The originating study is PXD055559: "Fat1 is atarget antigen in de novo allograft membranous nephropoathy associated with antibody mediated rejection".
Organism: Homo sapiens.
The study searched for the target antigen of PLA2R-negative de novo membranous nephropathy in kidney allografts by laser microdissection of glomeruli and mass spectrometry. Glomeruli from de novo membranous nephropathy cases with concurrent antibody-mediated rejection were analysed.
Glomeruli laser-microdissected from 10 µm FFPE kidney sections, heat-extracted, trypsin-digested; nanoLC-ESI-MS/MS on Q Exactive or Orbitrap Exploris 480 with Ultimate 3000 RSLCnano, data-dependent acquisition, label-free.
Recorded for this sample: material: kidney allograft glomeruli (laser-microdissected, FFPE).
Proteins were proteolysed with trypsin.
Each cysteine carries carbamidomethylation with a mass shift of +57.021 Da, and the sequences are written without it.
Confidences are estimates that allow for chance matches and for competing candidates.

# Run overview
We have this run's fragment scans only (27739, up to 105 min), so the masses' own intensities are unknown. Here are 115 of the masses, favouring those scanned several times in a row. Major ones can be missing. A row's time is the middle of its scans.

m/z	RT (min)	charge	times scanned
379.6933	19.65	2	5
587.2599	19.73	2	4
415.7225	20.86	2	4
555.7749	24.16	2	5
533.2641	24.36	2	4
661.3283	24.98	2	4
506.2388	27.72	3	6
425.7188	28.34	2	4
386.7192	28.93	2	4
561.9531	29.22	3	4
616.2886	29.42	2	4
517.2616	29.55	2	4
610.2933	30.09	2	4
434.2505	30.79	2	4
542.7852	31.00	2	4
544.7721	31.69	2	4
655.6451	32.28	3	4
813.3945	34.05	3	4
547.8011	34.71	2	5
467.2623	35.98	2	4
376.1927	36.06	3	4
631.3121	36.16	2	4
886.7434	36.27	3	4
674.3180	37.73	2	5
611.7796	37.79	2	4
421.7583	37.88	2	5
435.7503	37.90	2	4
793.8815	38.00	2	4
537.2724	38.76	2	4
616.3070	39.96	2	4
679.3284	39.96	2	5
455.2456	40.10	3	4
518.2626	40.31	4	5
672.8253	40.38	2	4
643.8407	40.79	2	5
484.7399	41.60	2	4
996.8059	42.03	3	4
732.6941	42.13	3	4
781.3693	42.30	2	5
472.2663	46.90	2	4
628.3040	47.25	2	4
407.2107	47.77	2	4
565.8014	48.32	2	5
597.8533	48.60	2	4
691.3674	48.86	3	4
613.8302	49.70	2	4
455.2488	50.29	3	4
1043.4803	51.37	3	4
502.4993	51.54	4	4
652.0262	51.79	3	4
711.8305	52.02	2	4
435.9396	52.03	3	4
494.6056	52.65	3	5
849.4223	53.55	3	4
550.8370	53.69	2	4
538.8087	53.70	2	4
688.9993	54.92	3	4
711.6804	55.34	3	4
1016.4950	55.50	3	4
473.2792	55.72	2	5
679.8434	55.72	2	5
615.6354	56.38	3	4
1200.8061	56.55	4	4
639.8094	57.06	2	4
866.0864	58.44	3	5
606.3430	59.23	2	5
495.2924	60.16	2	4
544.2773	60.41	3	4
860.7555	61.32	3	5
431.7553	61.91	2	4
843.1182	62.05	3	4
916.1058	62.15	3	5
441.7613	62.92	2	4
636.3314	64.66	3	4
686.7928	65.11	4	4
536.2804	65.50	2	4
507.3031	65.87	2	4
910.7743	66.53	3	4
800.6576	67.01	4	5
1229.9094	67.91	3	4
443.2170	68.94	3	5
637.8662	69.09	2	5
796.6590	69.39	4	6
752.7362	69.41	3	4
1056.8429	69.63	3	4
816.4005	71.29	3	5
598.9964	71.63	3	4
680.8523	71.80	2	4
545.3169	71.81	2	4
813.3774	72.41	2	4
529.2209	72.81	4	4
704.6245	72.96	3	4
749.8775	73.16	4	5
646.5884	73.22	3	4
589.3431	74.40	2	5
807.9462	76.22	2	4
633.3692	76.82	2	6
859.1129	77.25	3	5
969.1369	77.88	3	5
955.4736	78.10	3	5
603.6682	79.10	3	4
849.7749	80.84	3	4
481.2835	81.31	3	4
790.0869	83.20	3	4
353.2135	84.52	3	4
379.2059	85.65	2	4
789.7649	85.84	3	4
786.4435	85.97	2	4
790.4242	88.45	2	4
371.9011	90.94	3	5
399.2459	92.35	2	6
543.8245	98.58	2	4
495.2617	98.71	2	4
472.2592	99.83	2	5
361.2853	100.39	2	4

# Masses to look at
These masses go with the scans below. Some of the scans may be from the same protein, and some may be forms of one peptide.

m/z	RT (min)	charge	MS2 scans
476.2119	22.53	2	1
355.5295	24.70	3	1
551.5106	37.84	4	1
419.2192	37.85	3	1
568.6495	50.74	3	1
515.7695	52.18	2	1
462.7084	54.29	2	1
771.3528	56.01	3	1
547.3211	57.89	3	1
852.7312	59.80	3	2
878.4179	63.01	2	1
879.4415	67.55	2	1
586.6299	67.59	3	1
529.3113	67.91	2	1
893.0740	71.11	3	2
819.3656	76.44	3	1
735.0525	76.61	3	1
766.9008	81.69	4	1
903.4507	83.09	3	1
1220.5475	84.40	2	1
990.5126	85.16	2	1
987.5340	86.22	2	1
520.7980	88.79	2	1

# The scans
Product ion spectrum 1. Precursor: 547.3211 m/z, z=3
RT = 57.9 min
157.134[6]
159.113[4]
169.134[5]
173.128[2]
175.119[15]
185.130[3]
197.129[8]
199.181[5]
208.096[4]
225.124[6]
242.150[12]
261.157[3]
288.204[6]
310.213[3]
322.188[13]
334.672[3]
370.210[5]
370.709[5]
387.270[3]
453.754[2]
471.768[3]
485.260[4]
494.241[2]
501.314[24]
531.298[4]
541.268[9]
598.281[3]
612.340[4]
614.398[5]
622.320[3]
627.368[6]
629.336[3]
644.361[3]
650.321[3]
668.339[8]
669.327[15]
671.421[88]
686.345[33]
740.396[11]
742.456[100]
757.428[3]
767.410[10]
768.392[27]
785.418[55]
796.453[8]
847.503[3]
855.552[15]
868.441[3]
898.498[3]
Possible identities:
- QATK(+14.02)DAGVIAGLNVLR: 70%
- QATKD(+14.02)AGVIAGLNVLR: 10%
Assignments (first sequence):
int IA-CO	157.13
y1+	175.12
int IA	185.13
int IAG	242.15
y2+	288.20
b7-H2O++	334.67
y3+	387.27
y4+	501.31
b5-NH3+	541.27
y5+	614.40
b7-H2O+	668.34
b7-NH3+	669.33
y6+	671.42
b7+	686.35
y7+	742.46
b8-H2O+	767.41
b8-NH3+	768.39
b8+	785.42
y8+	855.55
b9+	898.50

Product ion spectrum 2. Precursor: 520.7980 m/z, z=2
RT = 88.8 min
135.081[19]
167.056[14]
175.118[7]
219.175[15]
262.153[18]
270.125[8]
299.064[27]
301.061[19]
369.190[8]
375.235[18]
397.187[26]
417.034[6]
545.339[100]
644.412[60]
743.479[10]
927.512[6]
Possible identities:
- (-17.03)-QWVVGLLSR: 99%
Assignments:
y1+	175.12
y2+	262.15
a2+	270.13
a3+	369.19
y3+	375.24
b3+	397.19
y5+	545.34
y6+	644.41
y7+	743.48

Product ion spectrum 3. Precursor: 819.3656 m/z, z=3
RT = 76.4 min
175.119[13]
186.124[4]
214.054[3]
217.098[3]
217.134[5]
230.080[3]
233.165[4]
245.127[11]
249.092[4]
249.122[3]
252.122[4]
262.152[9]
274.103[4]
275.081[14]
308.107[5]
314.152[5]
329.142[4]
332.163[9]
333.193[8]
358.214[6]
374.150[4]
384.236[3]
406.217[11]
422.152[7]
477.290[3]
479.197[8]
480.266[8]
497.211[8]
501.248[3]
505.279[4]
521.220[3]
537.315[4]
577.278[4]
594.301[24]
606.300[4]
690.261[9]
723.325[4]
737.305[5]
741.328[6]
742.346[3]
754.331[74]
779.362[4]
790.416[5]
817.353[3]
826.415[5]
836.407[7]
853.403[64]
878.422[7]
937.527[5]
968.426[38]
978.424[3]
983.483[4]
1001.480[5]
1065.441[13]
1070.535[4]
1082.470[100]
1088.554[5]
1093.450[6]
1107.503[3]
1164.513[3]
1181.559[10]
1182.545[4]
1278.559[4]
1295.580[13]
Possible identities:
- FTTM(+15.99)PFLFCNVNDVCNFASR: 99%
Assignments:
y1+	175.12
y2-NH3+	245.13
int TM(+15.99)	249.09
b2+	249.12
y2+	262.15
int CN	275.08
int FC	308.11
b3-H2O+	332.16
int PFL	358.21
int CNV	374.15
int FCN	422.15
b4-H2O+	479.20
b4+	497.21
int PFLF	505.28
int FCNV	521.22
y5-NH3+	577.28
y5+	594.30
b6-H2O+	723.33
y6-NH3+	737.31
b6+	741.33
y6+	754.33
b7-CH4SO+	790.42
b7-H2O+	836.41
y7+	853.40
y8+	968.43
b8+	1001.48
y9-NH3+	1065.44
y9+	1082.47
y10-NH3+	1164.51
y11-NH3+	1278.56
y11+	1295.58

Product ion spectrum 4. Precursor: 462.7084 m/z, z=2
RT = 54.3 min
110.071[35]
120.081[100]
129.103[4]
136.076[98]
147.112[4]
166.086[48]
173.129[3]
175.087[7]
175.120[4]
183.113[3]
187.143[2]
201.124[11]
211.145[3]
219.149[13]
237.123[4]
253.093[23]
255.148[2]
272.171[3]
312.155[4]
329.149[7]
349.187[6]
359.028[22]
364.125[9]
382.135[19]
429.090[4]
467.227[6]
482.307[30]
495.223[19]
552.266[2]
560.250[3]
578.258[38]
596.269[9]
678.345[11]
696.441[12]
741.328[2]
Possible identities:
- HDELTYF: 98%
Assignments:
imm(H)	110.07
imm(F)	120.08
imm(Y)	136.08
y1+	166.09
b2+	253.09
y2+	329.15
b3-H2O+	364.13
b3+	382.14
a4+	467.23
b4+	495.22
b5-H2O+	578.26
b5+	596.27
b6-H2O+	741.33

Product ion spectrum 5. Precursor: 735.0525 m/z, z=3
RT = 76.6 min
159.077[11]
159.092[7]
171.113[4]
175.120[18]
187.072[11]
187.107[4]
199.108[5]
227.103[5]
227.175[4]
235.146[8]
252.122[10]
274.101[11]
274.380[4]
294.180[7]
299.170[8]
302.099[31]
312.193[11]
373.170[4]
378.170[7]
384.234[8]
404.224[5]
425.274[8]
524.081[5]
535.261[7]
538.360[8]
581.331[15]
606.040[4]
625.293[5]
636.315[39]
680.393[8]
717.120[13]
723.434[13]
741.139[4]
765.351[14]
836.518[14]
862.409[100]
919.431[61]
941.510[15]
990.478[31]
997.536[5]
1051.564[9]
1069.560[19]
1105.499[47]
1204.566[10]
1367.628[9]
Possible identities:
- IGQPTLLLYVDAGPETMTQR: 99%
Assignments:
b2+	171.11
y1+	175.12
int PT	199.11
int PE	227.10
int LL	227.18
int PTL-H2O	294.18
b3+	299.17
int PTL	312.19
y3+	404.22
int PTLL	425.27
y4+	535.26
int PTLLL	538.36
y5+	636.32
b7+	723.43
y6+	765.35
b8+	836.52
y7+	862.41
y8+	919.43
y9+	990.48
y10+	1105.50
y11+	1204.57
y12+	1367.63
Likely co-fragmented peptide: DADVQNFVSFISK (2+, m/z 735.37): b2+ 187.07, b3+ 302.10, y5+ 581.33, y6+ 680.39, y8+ 941.51

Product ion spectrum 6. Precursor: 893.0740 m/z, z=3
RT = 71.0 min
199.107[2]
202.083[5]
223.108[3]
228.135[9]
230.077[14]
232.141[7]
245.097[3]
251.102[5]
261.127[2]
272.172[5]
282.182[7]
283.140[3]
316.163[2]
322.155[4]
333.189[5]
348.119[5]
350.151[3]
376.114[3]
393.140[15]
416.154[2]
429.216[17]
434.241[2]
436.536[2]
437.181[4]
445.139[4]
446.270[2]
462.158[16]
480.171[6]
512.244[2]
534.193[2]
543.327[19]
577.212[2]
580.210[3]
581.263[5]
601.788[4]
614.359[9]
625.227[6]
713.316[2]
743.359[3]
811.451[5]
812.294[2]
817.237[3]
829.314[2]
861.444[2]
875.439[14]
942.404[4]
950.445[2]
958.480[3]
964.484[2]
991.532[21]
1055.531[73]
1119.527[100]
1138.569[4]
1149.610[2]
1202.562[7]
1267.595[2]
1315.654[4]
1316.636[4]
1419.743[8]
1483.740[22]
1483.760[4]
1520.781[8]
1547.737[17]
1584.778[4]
Possible identities:
- NDYSYWLSTPALM(+15.99)PM(+15.99)NM(+15.99)APITGR: 30%
- NDYSYWLSTPALM(+15.99)P(+15.99)MNM(+15.99)APITGR: 25%
- NDYSYWLSTP(+15.99)ALMPM(+15.99)NM(+15.99)APITGR: 10%
- NDYSYWLSTP(+15.99)ALMP(+15.99)MNM(+15.99)APITGR: 5%
Assignments (first sequence):
int TP	199.11
a2+	202.08
int YS-CO	223.11
b2+	230.08
y2+	232.14
int M(+15.99)P	245.10
int YS	251.10
int LM(+15.99)	261.13
int PAL	282.18
y3-NH3+	316.16
int YW-CO	322.16
y3+	333.19
int YW	350.15
b3-NH3+	376.11
b3+	393.14
y8-H2O++	429.22
int SYW	437.18
y4+	446.27
b4-H2O+	462.16
b4+	480.17
y5+	543.33
int PM(+15.99)NM(+15.99)A	577.21
y6+	614.36
b5-H2O+	625.23
b6-NH3+	812.29
b6+	829.31
y8+	875.44
b7+	942.40
y9-CH4SO+	958.48
y10-CH4SO+	1055.53
y10+	1119.53
y11-CH4SO+	1202.56
y12-CH4SO+	1315.65
y14-CH4SO+	1483.74
y14+	1547.74
y15-CH4SO+	1584.78

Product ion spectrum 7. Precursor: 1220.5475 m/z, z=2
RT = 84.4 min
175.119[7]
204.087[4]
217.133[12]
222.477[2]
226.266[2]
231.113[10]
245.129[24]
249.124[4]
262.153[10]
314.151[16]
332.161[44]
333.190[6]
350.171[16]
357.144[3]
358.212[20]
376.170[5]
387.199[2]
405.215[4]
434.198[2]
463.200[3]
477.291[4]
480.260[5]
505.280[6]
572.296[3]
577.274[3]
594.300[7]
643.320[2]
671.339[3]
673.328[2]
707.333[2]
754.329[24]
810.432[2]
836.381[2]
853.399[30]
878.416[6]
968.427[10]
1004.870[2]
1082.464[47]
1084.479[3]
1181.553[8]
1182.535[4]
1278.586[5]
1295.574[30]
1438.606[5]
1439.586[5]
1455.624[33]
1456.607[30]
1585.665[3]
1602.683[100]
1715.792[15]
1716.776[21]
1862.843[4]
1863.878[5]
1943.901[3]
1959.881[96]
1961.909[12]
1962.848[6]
Against scan 3, this peptide measures about 15.99 Da lighter. The peaks in common include that scan's y1+, y2+, y5+, y6+, y7+, y8+, y9+ and y11+.
Possible identities:
- FTTMPFLFCNVNDVCNFASR: 99%
Assignments:
y1+	175.12
b2-H2O+	231.11
y2-NH3+	245.13
b2+	249.12
y2+	262.15
b3-H2O+	332.16
y3+	333.19
b3+	350.17
int PFL	358.21
int MPF	376.17
b4-H2O+	463.20
y4+	480.26
int PFLF	505.28
y5-NH3+	577.27
y5+	594.30
b6-H2O+	707.33
y6+	754.33
y7-NH3+	836.38
y7+	853.40
y8+	968.43
y9+	1082.46
y10+	1181.55
y11+	1295.57
y12-NH3+	1438.61
y12+	1455.62
y13-NH3+	1585.67
y13+	1602.68
y14+	1715.79
y15+	1862.84
y16+	1959.88

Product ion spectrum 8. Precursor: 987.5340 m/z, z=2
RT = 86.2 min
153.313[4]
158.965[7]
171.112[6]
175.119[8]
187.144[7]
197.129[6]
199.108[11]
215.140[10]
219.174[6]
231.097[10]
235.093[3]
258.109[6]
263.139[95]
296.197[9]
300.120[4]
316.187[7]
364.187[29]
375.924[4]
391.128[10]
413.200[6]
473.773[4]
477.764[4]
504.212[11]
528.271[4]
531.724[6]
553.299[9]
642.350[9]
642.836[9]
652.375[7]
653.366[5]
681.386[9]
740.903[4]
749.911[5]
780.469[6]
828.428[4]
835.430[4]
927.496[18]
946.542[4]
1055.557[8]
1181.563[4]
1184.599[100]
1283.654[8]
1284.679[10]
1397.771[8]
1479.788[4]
Possible identities:
- TECIKPVVQEVLTITPF: 99%
Assignments:
int TP-CO	171.11
int LT-CO	187.14
int PV	197.13
int TP	199.11
int LT	215.14
b2+	231.10
int QE	258.11
y2+	263.14
int PVV	296.20
int TIT	316.19
y3+	364.19
b3+	391.13
b4+	504.21
int PVVQE	553.30
b7+	828.43
b8+	927.50
b9+	1055.56
b10+	1184.60
b11+	1283.65
b13-H2O+	1479.79

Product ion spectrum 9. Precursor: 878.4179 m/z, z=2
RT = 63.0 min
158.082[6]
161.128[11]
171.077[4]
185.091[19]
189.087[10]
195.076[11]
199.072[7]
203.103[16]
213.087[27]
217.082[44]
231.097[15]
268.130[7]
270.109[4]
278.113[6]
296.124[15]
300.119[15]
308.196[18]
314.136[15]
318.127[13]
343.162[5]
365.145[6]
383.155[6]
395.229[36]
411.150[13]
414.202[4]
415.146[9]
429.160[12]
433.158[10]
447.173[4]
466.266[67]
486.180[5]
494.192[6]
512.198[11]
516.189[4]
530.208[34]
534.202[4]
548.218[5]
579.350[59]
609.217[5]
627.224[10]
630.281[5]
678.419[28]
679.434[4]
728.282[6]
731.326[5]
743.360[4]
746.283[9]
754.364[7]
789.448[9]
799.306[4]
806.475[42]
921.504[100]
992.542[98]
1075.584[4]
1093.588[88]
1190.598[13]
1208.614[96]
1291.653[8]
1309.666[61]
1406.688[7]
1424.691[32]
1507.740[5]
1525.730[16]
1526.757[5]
Possible identities: unassigned

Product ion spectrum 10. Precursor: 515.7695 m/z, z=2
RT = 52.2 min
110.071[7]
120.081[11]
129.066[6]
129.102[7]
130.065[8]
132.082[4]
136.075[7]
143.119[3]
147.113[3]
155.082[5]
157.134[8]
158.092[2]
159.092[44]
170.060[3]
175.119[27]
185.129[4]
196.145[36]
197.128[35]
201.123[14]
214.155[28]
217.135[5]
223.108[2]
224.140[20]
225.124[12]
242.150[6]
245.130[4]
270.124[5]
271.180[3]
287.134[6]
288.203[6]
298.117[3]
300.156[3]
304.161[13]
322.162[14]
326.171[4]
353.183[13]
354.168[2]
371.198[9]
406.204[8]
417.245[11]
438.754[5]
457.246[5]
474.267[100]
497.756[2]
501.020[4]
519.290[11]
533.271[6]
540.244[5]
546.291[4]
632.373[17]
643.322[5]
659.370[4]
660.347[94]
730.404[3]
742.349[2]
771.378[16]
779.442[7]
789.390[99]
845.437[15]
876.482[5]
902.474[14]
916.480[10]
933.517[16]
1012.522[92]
Possible identities:
- QLEWGLER: 99%
Assignments:
y1-NH3+	158.09
imm(W)	159.09
y1+	175.12
a2+	214.16
b2-H2O+	224.14
b2-NH3+	225.12
b2+	242.15
y2-NH3+	287.13
int GLE	300.16
y2+	304.16
y5-NH3++	322.16
b3-H2O+	353.18
b3-NH3+	354.17
y3+	417.25
y4+	474.27
b4-NH3+	540.24
y5-NH3+	643.32
y5+	660.35
y6-H2O+	771.38
y6+	789.39
y7+	902.47

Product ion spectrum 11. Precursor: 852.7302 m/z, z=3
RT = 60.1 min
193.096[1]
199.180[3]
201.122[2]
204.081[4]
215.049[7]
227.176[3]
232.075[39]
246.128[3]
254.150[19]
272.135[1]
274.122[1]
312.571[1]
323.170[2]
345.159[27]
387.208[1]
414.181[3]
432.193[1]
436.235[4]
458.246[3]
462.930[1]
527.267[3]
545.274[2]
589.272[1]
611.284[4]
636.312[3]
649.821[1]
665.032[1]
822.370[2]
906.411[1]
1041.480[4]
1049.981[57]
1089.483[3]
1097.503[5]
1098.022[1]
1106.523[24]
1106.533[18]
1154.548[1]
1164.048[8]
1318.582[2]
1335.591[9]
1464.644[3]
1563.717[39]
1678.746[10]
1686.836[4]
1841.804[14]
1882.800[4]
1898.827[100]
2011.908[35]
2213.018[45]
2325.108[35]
Possible identities:
- ACLISLGYDVENDRQGEAEFNR: 99%
Assignments:
int LI-CO	199.18
int IS	201.12
a2+	204.08
int LI	227.18
b2+	232.08
int CL-CO	246.13
y2-NH3+	272.14
int CL	274.12
b3+	345.16
int CLI	387.21
y3+	436.24
b4+	458.25
b5-H2O+	527.27
b5+	545.27
y10++	611.28
y5+	636.31
y7+	822.37
y18++	1049.98
y19-H2O++	1097.50
y19++	1106.52
y9+	1106.53
y20-NH3++	1154.55
y11+	1335.59
y12+	1464.64
y13+	1563.72
y14+	1678.75
y15+	1841.80
y16+	1898.83
y17+	2011.91
y20+	2325.11

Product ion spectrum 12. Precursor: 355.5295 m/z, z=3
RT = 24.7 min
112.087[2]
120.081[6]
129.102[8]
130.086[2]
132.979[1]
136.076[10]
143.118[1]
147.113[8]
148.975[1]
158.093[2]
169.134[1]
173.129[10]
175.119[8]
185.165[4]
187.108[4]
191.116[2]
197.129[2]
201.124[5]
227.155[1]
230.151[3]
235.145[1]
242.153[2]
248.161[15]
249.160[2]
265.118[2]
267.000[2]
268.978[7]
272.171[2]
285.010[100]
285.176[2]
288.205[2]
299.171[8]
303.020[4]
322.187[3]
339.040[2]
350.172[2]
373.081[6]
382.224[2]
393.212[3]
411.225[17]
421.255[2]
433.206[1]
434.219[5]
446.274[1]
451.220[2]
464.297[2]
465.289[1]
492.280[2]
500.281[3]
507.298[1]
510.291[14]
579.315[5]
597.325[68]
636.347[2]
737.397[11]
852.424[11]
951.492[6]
Possible identities:
- LVDTGDK(+14.02)FR: 90%
Assignments:
imm(R-NH3)	112.09
imm(F)	120.08
y1-NH3+	158.09
y1+	175.12
a2+	185.17
y2+	322.19
b4-H2O+	411.23
y3+	464.30
y5+	636.35
y6+	737.40
y7+	852.42
y8+	951.49

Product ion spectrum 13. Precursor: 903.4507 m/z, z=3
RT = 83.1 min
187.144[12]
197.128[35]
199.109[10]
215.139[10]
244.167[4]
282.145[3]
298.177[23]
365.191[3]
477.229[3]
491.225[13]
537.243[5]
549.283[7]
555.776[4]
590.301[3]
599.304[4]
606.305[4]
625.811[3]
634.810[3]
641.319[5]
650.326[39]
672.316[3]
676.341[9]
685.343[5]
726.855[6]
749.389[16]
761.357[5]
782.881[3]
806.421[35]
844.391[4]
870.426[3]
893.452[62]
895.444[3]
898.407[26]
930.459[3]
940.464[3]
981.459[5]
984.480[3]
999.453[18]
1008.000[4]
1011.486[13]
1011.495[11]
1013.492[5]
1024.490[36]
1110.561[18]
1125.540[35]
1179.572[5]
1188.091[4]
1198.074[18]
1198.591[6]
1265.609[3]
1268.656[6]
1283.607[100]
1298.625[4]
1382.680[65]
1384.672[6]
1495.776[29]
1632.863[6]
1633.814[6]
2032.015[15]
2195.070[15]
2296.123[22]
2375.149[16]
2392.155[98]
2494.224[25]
Possible identities:
- LTTPTYGDLNHLVSATMSGVTTCLR: 99%
Assignments:
a2+	187.14
b2-H2O+	197.13
int TP	199.11
b2+	215.14
b3-H2O+	298.18
int LNH	365.19
y4+	549.28
y5+	650.33
y6+	749.39
y7+	806.42
y8+	893.45
y17++	930.46
y19-NH3++	1008.00
y9+	1024.49
y10+	1125.54
y11-NH3+	1179.57
y22-H2O++	1188.09
y12-H2O+	1265.61
y12+	1283.61
y13+	1382.68
y14+	1495.78
y19+	2032.02
y20+	2195.07
y21+	2296.12
y22-H2O+	2375.15
y23+	2494.22

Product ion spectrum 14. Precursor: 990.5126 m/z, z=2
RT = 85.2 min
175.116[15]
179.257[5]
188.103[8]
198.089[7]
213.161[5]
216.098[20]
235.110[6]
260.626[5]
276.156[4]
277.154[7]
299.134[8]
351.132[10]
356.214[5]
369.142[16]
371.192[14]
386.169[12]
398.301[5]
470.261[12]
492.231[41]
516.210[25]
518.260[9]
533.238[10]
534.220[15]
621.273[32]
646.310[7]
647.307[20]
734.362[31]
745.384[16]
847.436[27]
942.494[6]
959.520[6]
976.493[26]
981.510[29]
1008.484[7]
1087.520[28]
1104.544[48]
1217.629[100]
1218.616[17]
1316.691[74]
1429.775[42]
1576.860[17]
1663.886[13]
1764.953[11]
Possible identities:
- QSTSFLVLQEILESEEK: 99%
Assignments:
a2+	188.10
b2-H2O+	198.09
int LV	213.16
b2+	216.10
int SF	235.11
y2+	276.16
b3-H2O+	299.13
int LQE	371.19
b4-H2O+	386.17
int VLQE	470.26
y4+	492.23
b5-H2O+	533.24
b5-NH3+	534.22
y5+	621.27
b6-H2O+	646.31
b6-NH3+	647.31
y6+	734.36
b7-H2O+	745.38
y7+	847.44
y8+	976.49
precursor-H2O++	981.51
y9-NH3+	1087.52
y9+	1104.54
y10+	1217.63
y11+	1316.69
y12+	1429.78
y13+	1576.86
y14+	1663.89
y15+	1764.95

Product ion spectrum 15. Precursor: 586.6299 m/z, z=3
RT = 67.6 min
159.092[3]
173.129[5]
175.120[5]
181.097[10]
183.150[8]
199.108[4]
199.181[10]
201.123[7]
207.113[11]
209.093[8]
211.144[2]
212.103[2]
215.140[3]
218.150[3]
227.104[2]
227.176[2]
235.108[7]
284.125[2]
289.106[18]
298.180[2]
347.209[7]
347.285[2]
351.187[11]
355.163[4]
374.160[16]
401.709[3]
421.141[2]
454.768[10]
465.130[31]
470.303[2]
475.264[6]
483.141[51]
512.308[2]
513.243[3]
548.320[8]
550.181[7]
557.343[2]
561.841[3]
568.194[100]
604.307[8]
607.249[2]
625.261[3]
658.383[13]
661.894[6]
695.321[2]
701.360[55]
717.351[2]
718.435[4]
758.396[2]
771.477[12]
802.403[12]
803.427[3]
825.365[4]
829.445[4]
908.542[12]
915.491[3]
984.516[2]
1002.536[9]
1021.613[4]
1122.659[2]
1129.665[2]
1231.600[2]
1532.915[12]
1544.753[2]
Possible identities: unidentified

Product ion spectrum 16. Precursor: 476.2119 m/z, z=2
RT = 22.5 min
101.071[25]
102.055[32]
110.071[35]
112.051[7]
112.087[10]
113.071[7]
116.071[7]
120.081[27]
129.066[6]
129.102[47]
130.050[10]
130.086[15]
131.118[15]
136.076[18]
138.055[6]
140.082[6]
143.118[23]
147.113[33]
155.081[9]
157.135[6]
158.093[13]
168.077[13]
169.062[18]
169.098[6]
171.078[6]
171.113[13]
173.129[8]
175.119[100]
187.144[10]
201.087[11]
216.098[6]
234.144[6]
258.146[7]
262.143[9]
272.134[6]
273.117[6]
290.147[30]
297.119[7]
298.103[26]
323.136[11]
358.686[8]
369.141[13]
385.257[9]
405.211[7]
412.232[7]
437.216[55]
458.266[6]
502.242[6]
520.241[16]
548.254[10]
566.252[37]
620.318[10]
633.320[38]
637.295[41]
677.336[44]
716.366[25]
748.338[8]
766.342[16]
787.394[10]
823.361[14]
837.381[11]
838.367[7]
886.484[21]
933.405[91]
Possible identities:
- QGEAEFN(+0.98)R: 99%
Assignments:
a1+	101.07
imm(E)	102.06
imm(R-NH3)	112.09
imm(F)	120.08
a2+	158.09
b2-H2O+	168.08
b2-NH3+	169.06
y1+	175.12
y2-H2O+	272.13
y2-NH3+	273.12
y2+	290.15
b3-H2O+	297.12
b3-NH3+	298.10
b4-NH3+	369.14
y3+	437.22
y4-H2O+	548.25
y4+	566.25
y5+	637.30
y6-H2O+	748.34
y6+	766.34
y7+	823.36

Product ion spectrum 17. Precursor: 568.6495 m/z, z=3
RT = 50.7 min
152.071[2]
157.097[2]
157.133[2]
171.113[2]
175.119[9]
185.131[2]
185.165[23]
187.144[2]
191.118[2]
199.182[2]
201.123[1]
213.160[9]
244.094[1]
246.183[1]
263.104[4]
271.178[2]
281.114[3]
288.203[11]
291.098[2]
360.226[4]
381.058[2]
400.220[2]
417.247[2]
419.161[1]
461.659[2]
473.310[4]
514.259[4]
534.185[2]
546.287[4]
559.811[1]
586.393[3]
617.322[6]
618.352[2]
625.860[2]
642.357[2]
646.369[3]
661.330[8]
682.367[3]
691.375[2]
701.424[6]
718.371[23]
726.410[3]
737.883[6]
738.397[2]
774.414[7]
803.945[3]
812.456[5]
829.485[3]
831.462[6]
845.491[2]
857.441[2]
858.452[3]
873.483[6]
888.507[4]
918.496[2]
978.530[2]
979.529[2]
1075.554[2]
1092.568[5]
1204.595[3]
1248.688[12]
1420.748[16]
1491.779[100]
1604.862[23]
Possible identities:
- VLAGDK(+28.03)NFITAEELR: 90%
Assignments:
y1+	175.12
a2+	185.17
b2+	213.16
int AGD	244.09
y2-NH3+	271.18
y2+	288.20
y3-NH3+	400.22
y3+	417.25
y4+	546.29
y5+	617.32
y11++	682.37
y6+	718.37
b7+	726.41
y13-NH3++	737.88
y7+	831.46
a8+	845.49
b8+	873.48
y8+	978.53
y8+ M+1	979.53
y9-NH3+	1075.55
y9+	1092.57
y10+	1248.69
y12+	1420.75
y13+	1491.78
y14+	1604.86

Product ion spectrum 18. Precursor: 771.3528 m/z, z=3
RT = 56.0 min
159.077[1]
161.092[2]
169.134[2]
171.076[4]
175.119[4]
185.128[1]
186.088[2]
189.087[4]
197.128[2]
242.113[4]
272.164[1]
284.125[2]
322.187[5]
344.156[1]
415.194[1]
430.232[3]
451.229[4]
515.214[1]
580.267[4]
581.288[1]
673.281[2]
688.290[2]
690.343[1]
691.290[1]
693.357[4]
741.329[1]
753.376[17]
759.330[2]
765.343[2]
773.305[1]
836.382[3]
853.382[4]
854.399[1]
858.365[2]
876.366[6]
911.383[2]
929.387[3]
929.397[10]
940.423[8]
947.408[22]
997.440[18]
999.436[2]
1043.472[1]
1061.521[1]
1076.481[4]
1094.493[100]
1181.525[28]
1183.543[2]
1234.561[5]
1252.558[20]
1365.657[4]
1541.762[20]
Possible identities:
- TSAGSEGTGQALASPGSCLEEFR: 99%
Assignments:
int SA	159.08
a2+	161.09
b2-H2O+	171.08
y1+	175.12
int AL	185.13
int GQ	186.09
b2+	189.09
b3-H2O+	242.11
y2+	322.19
int GTGQ	344.16
y3+	451.23
b6-H2O+	515.21
y4+	580.27
b8-H2O+	673.28
b8+	691.29
y5+	693.36
precursor-H2O+++	765.34
y6+	853.38
b10-H2O+	858.37
b10+	876.37
b11-H2O+	929.40
y7+	940.42
b11+	947.41
y8+	997.44
b12-NH3+	1043.47
y9-H2O+	1076.48
y9+	1094.49
y10+	1181.53
y11-H2O+	1234.56
y11+	1252.56
y12+	1365.66

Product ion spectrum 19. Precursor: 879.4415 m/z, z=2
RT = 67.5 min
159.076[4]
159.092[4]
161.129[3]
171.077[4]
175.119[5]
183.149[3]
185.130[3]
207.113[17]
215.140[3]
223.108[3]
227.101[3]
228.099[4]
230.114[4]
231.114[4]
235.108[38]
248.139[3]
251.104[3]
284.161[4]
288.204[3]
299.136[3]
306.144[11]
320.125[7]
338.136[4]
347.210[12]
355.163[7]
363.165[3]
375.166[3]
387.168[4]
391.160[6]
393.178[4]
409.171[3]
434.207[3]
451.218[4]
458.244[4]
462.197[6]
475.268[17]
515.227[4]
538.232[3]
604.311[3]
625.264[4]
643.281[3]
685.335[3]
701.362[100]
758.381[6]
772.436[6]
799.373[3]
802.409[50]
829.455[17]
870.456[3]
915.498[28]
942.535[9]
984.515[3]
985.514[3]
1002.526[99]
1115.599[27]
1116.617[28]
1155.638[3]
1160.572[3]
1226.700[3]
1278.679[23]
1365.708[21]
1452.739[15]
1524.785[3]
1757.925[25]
Possible identities: none found

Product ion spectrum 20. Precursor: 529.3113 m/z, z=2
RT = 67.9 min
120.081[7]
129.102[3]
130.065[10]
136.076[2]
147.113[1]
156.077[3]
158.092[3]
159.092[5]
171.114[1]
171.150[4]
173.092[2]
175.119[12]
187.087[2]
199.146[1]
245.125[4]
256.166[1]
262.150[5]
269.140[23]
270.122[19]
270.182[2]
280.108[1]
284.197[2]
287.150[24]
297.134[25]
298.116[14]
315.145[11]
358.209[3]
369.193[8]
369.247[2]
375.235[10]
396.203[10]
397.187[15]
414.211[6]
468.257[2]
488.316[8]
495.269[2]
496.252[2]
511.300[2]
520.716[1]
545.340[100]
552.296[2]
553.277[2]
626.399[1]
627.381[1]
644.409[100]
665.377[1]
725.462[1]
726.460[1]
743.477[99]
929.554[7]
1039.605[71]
Relative to scan 2, this peptide measures about 17.03 Da heavier. The peaks in common include scan 2's y1+, y2+, y3+, y5+, y6+ and y7+. Moved by the same mass: scan 2's b3+ to 414.21.
Possible identities:
- QWVVGLLSR: 99%
Assignments:
y1-NH3+	158.09
imm(W)	159.09
int GL	171.11
int VV-CO	171.15
y1+	175.12
int VV	199.15
y2-NH3+	245.13
int VVG	256.17
y2+	262.15
int VGL	270.18
int GLL	284.20
a2+	287.15
b2-H2O+	297.13
b2-NH3+	298.12
b2+	315.15
y3-NH3+	358.21
int VVGL	369.25
y3+	375.24
b3-H2O+	396.20
b3-NH3+	397.19
b3+	414.21
y4+	488.32
b4-H2O+	495.27
b4-NH3+	496.25
y5+	545.34
b5-H2O+	552.30
b5-NH3+	553.28
y6-H2O+	626.40
y6-NH3+	627.38
y6+	644.41
b6-H2O+	665.38
y7-H2O+	725.46
y7+	743.48
y8+	929.55

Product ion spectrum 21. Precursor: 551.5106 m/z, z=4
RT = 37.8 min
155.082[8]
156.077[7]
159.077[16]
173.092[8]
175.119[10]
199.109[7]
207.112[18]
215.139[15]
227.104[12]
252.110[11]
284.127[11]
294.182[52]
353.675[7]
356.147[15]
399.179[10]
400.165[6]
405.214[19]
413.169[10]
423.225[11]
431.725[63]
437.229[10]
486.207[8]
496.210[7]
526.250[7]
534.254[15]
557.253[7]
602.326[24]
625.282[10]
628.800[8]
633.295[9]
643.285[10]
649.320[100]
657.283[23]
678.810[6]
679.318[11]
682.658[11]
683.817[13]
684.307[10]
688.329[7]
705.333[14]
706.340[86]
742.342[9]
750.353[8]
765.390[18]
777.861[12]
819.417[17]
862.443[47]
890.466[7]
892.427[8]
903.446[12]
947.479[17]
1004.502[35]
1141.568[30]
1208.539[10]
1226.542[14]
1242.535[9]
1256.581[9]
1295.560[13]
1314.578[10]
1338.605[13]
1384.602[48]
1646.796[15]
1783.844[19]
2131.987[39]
Possible identities:
- ASFNHFDKDHGGALGPEEFK: 99%
Assignments:
int GP	155.08
b2+	159.08
int PE-CO	199.11
int PE	227.10
int NH	252.11
int GPE	284.13
y2+	294.18
y6++	353.68
int PEE	356.15
int FNH	399.18
int HFD	400.17
y3-H2O+	405.21
int GPEE	413.17
y3+	423.23
y8-NH3++	437.23
int SFNH	486.21
y4-H2O+	534.25
b5+	557.25
y12++	628.80
y17+++	633.30
y5+	649.32
b12++	657.28
y6-H2O+	688.33
y6+	706.34
y14++	750.35
b15++	777.86
y7+	819.42
y8+	890.47
y16++	892.43
y9+	947.48
y10+	1004.50
y11+	1141.57
y12+	1256.58
b12-H2O+	1295.56
b13+	1384.60
y15+	1646.80
y16+	1783.84
y19+	2131.99

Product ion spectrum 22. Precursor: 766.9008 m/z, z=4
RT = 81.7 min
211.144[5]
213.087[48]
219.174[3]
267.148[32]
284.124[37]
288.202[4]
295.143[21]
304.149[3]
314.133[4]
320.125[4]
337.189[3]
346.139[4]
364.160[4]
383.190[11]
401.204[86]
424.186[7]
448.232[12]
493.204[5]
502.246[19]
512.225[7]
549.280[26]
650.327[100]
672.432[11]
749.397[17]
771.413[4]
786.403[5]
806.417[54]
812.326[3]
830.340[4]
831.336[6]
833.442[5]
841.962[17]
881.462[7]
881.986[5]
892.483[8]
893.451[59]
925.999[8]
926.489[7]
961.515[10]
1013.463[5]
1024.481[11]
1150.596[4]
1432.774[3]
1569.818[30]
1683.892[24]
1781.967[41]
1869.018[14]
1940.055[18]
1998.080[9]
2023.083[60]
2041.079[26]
Against scan 13, the neutral mass is about 356.24 Da heavier. Shared peaks include scan 13's y4+, y5+, y6+, y7+, y8+ and y9+.
Possible identities:
- TLK(+14.02)LTTPTYGDLNHLVSATMSGVTTCLR: 75%
Assignments:
y2+	288.20
int TMS	320.13
int TTPT	401.20
y3+	448.23
y4+	549.28
y5+	650.33
b6+	672.43
y6+	749.40
y7+	806.42
b15-NH3++	833.44
b15++	841.96
y8+	893.45
b17-H2O++	926.00
b17-NH3++	926.49
b18-H2O++	961.52
y9+	1024.48
b13+	1432.77
b14+	1569.82
b16+	1781.97
b17+	1869.02
b18+	1940.06
b19-H2O+	2023.08
b19+	2041.08

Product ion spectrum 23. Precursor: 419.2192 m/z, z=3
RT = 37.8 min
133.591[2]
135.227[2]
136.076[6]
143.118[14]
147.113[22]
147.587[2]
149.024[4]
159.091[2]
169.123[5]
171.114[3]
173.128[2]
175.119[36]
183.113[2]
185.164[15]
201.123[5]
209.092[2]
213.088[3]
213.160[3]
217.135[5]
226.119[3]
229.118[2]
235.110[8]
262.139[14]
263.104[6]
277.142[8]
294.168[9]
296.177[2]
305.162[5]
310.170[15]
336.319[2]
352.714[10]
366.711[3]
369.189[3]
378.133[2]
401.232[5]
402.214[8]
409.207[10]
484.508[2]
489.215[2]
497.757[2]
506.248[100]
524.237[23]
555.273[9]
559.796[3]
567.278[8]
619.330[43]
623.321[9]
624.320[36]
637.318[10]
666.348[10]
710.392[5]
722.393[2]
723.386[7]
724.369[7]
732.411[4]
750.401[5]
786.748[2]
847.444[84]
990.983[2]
Possible identities:
- HRPDLIDFDK: 99%
Assignments:
y1+	147.11
b2++	147.59
int DL-CO	201.12
int PD	213.09
int DL	229.12
int DF-CO	235.11
y2+	262.14
int DF	263.10
b2-NH3+	277.14
b2+	294.17
b5++	310.17
b6++	366.71
int RPD	369.19
y3+	409.21
b4-NH3+	489.22
b8++	497.76
b4+	506.25
y4+	524.24
b9++	555.27
y9++	559.80
b5+	619.33
y5+	637.32
b6+	732.41
y6+	750.40
b7+	847.44

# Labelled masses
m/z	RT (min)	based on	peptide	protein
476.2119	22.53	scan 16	QGEAEFN(+0.98)R	ACTN4
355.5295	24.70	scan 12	LVDTGDK(+14.02)FR	SPTBN1
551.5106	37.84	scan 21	ASFNHFDKDHGGALGPEEFK	ACTN4
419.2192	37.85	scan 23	HRPDLIDFDK	SPTBN1 (or a close relative)
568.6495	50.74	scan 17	VLAGDK(+28.03)NFITAEELR	ACTN4
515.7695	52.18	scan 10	QLEWGLER	C6
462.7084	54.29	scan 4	HDELTYF	CSTB
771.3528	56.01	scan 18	TSAGSEGTGQALASPGSCLEEFR	COL4A3
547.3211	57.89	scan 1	QATK(+14.02)DAGVIAGLNVLR (site uncertain)	HSPA1A (or a close relative)
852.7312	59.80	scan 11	ACLISLGYDVENDRQGEAEFNR	ACTN4
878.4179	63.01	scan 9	unassigned	-
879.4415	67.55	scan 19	unassigned	-
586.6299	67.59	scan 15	unassigned	-
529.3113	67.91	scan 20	QWVVGLLSR	NAT8
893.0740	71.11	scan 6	NDYSYWLSTPALM(+15.99)PM(+15.99)NM(+15.99)APITGR (only a guess)	COL4A3, if the peptide is right
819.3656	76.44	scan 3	FTTM(+15.99)PFLFCNVNDVCNFASR	COL4A3
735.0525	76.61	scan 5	IGQPTLLLYVDAGPETMTQR	AK1
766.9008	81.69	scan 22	TLK(+14.02)LTTPTYGDLNHLVSATMSGVTTCLR (uncertain)	TUBB (or a close relative), if the peptide is right
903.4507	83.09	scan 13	LTTPTYGDLNHLVSATMSGVTTCLR	TUBB (or a close relative)
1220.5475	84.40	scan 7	FTTMPFLFCNVNDVCNFASR	COL4A3
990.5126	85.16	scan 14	QSTSFLVLQEILESEEK	PDLIM1
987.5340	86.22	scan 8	TECIKPVVQEVLTITPF	C6
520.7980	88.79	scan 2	(-17.03)-QWVVGLLSR	NAT8

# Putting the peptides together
- Scans 3, 7 and 18: 2 peptides of Collagen alpha-3(IV) chain (COL4A3, Q01955). These scans cover residues 1497-1516 and 1587-1609 of its 1670 residues. Scan 6 may belong here too.
- Scans 8 and 10: 2 peptides of Complement component C6 (C6, P13671). These scans cover residues 702-718 and 842-849 of its 934 residues.
- Scans 11, 16, 17 and 21: 4 peptides of Alpha-actinin-4 (ACTN4, O43707). These scans cover residues 772-813 and 854-868 of its 911 residues.
- Scans 12 and 23: 2 peptides of Spectrin beta chain, non-erythrocytic 1 (SPTBN1, Q01082). These scans cover residues 215-224 and 1907-1915 of its 2364 residues. 1 of the peptides could also come from a close relative.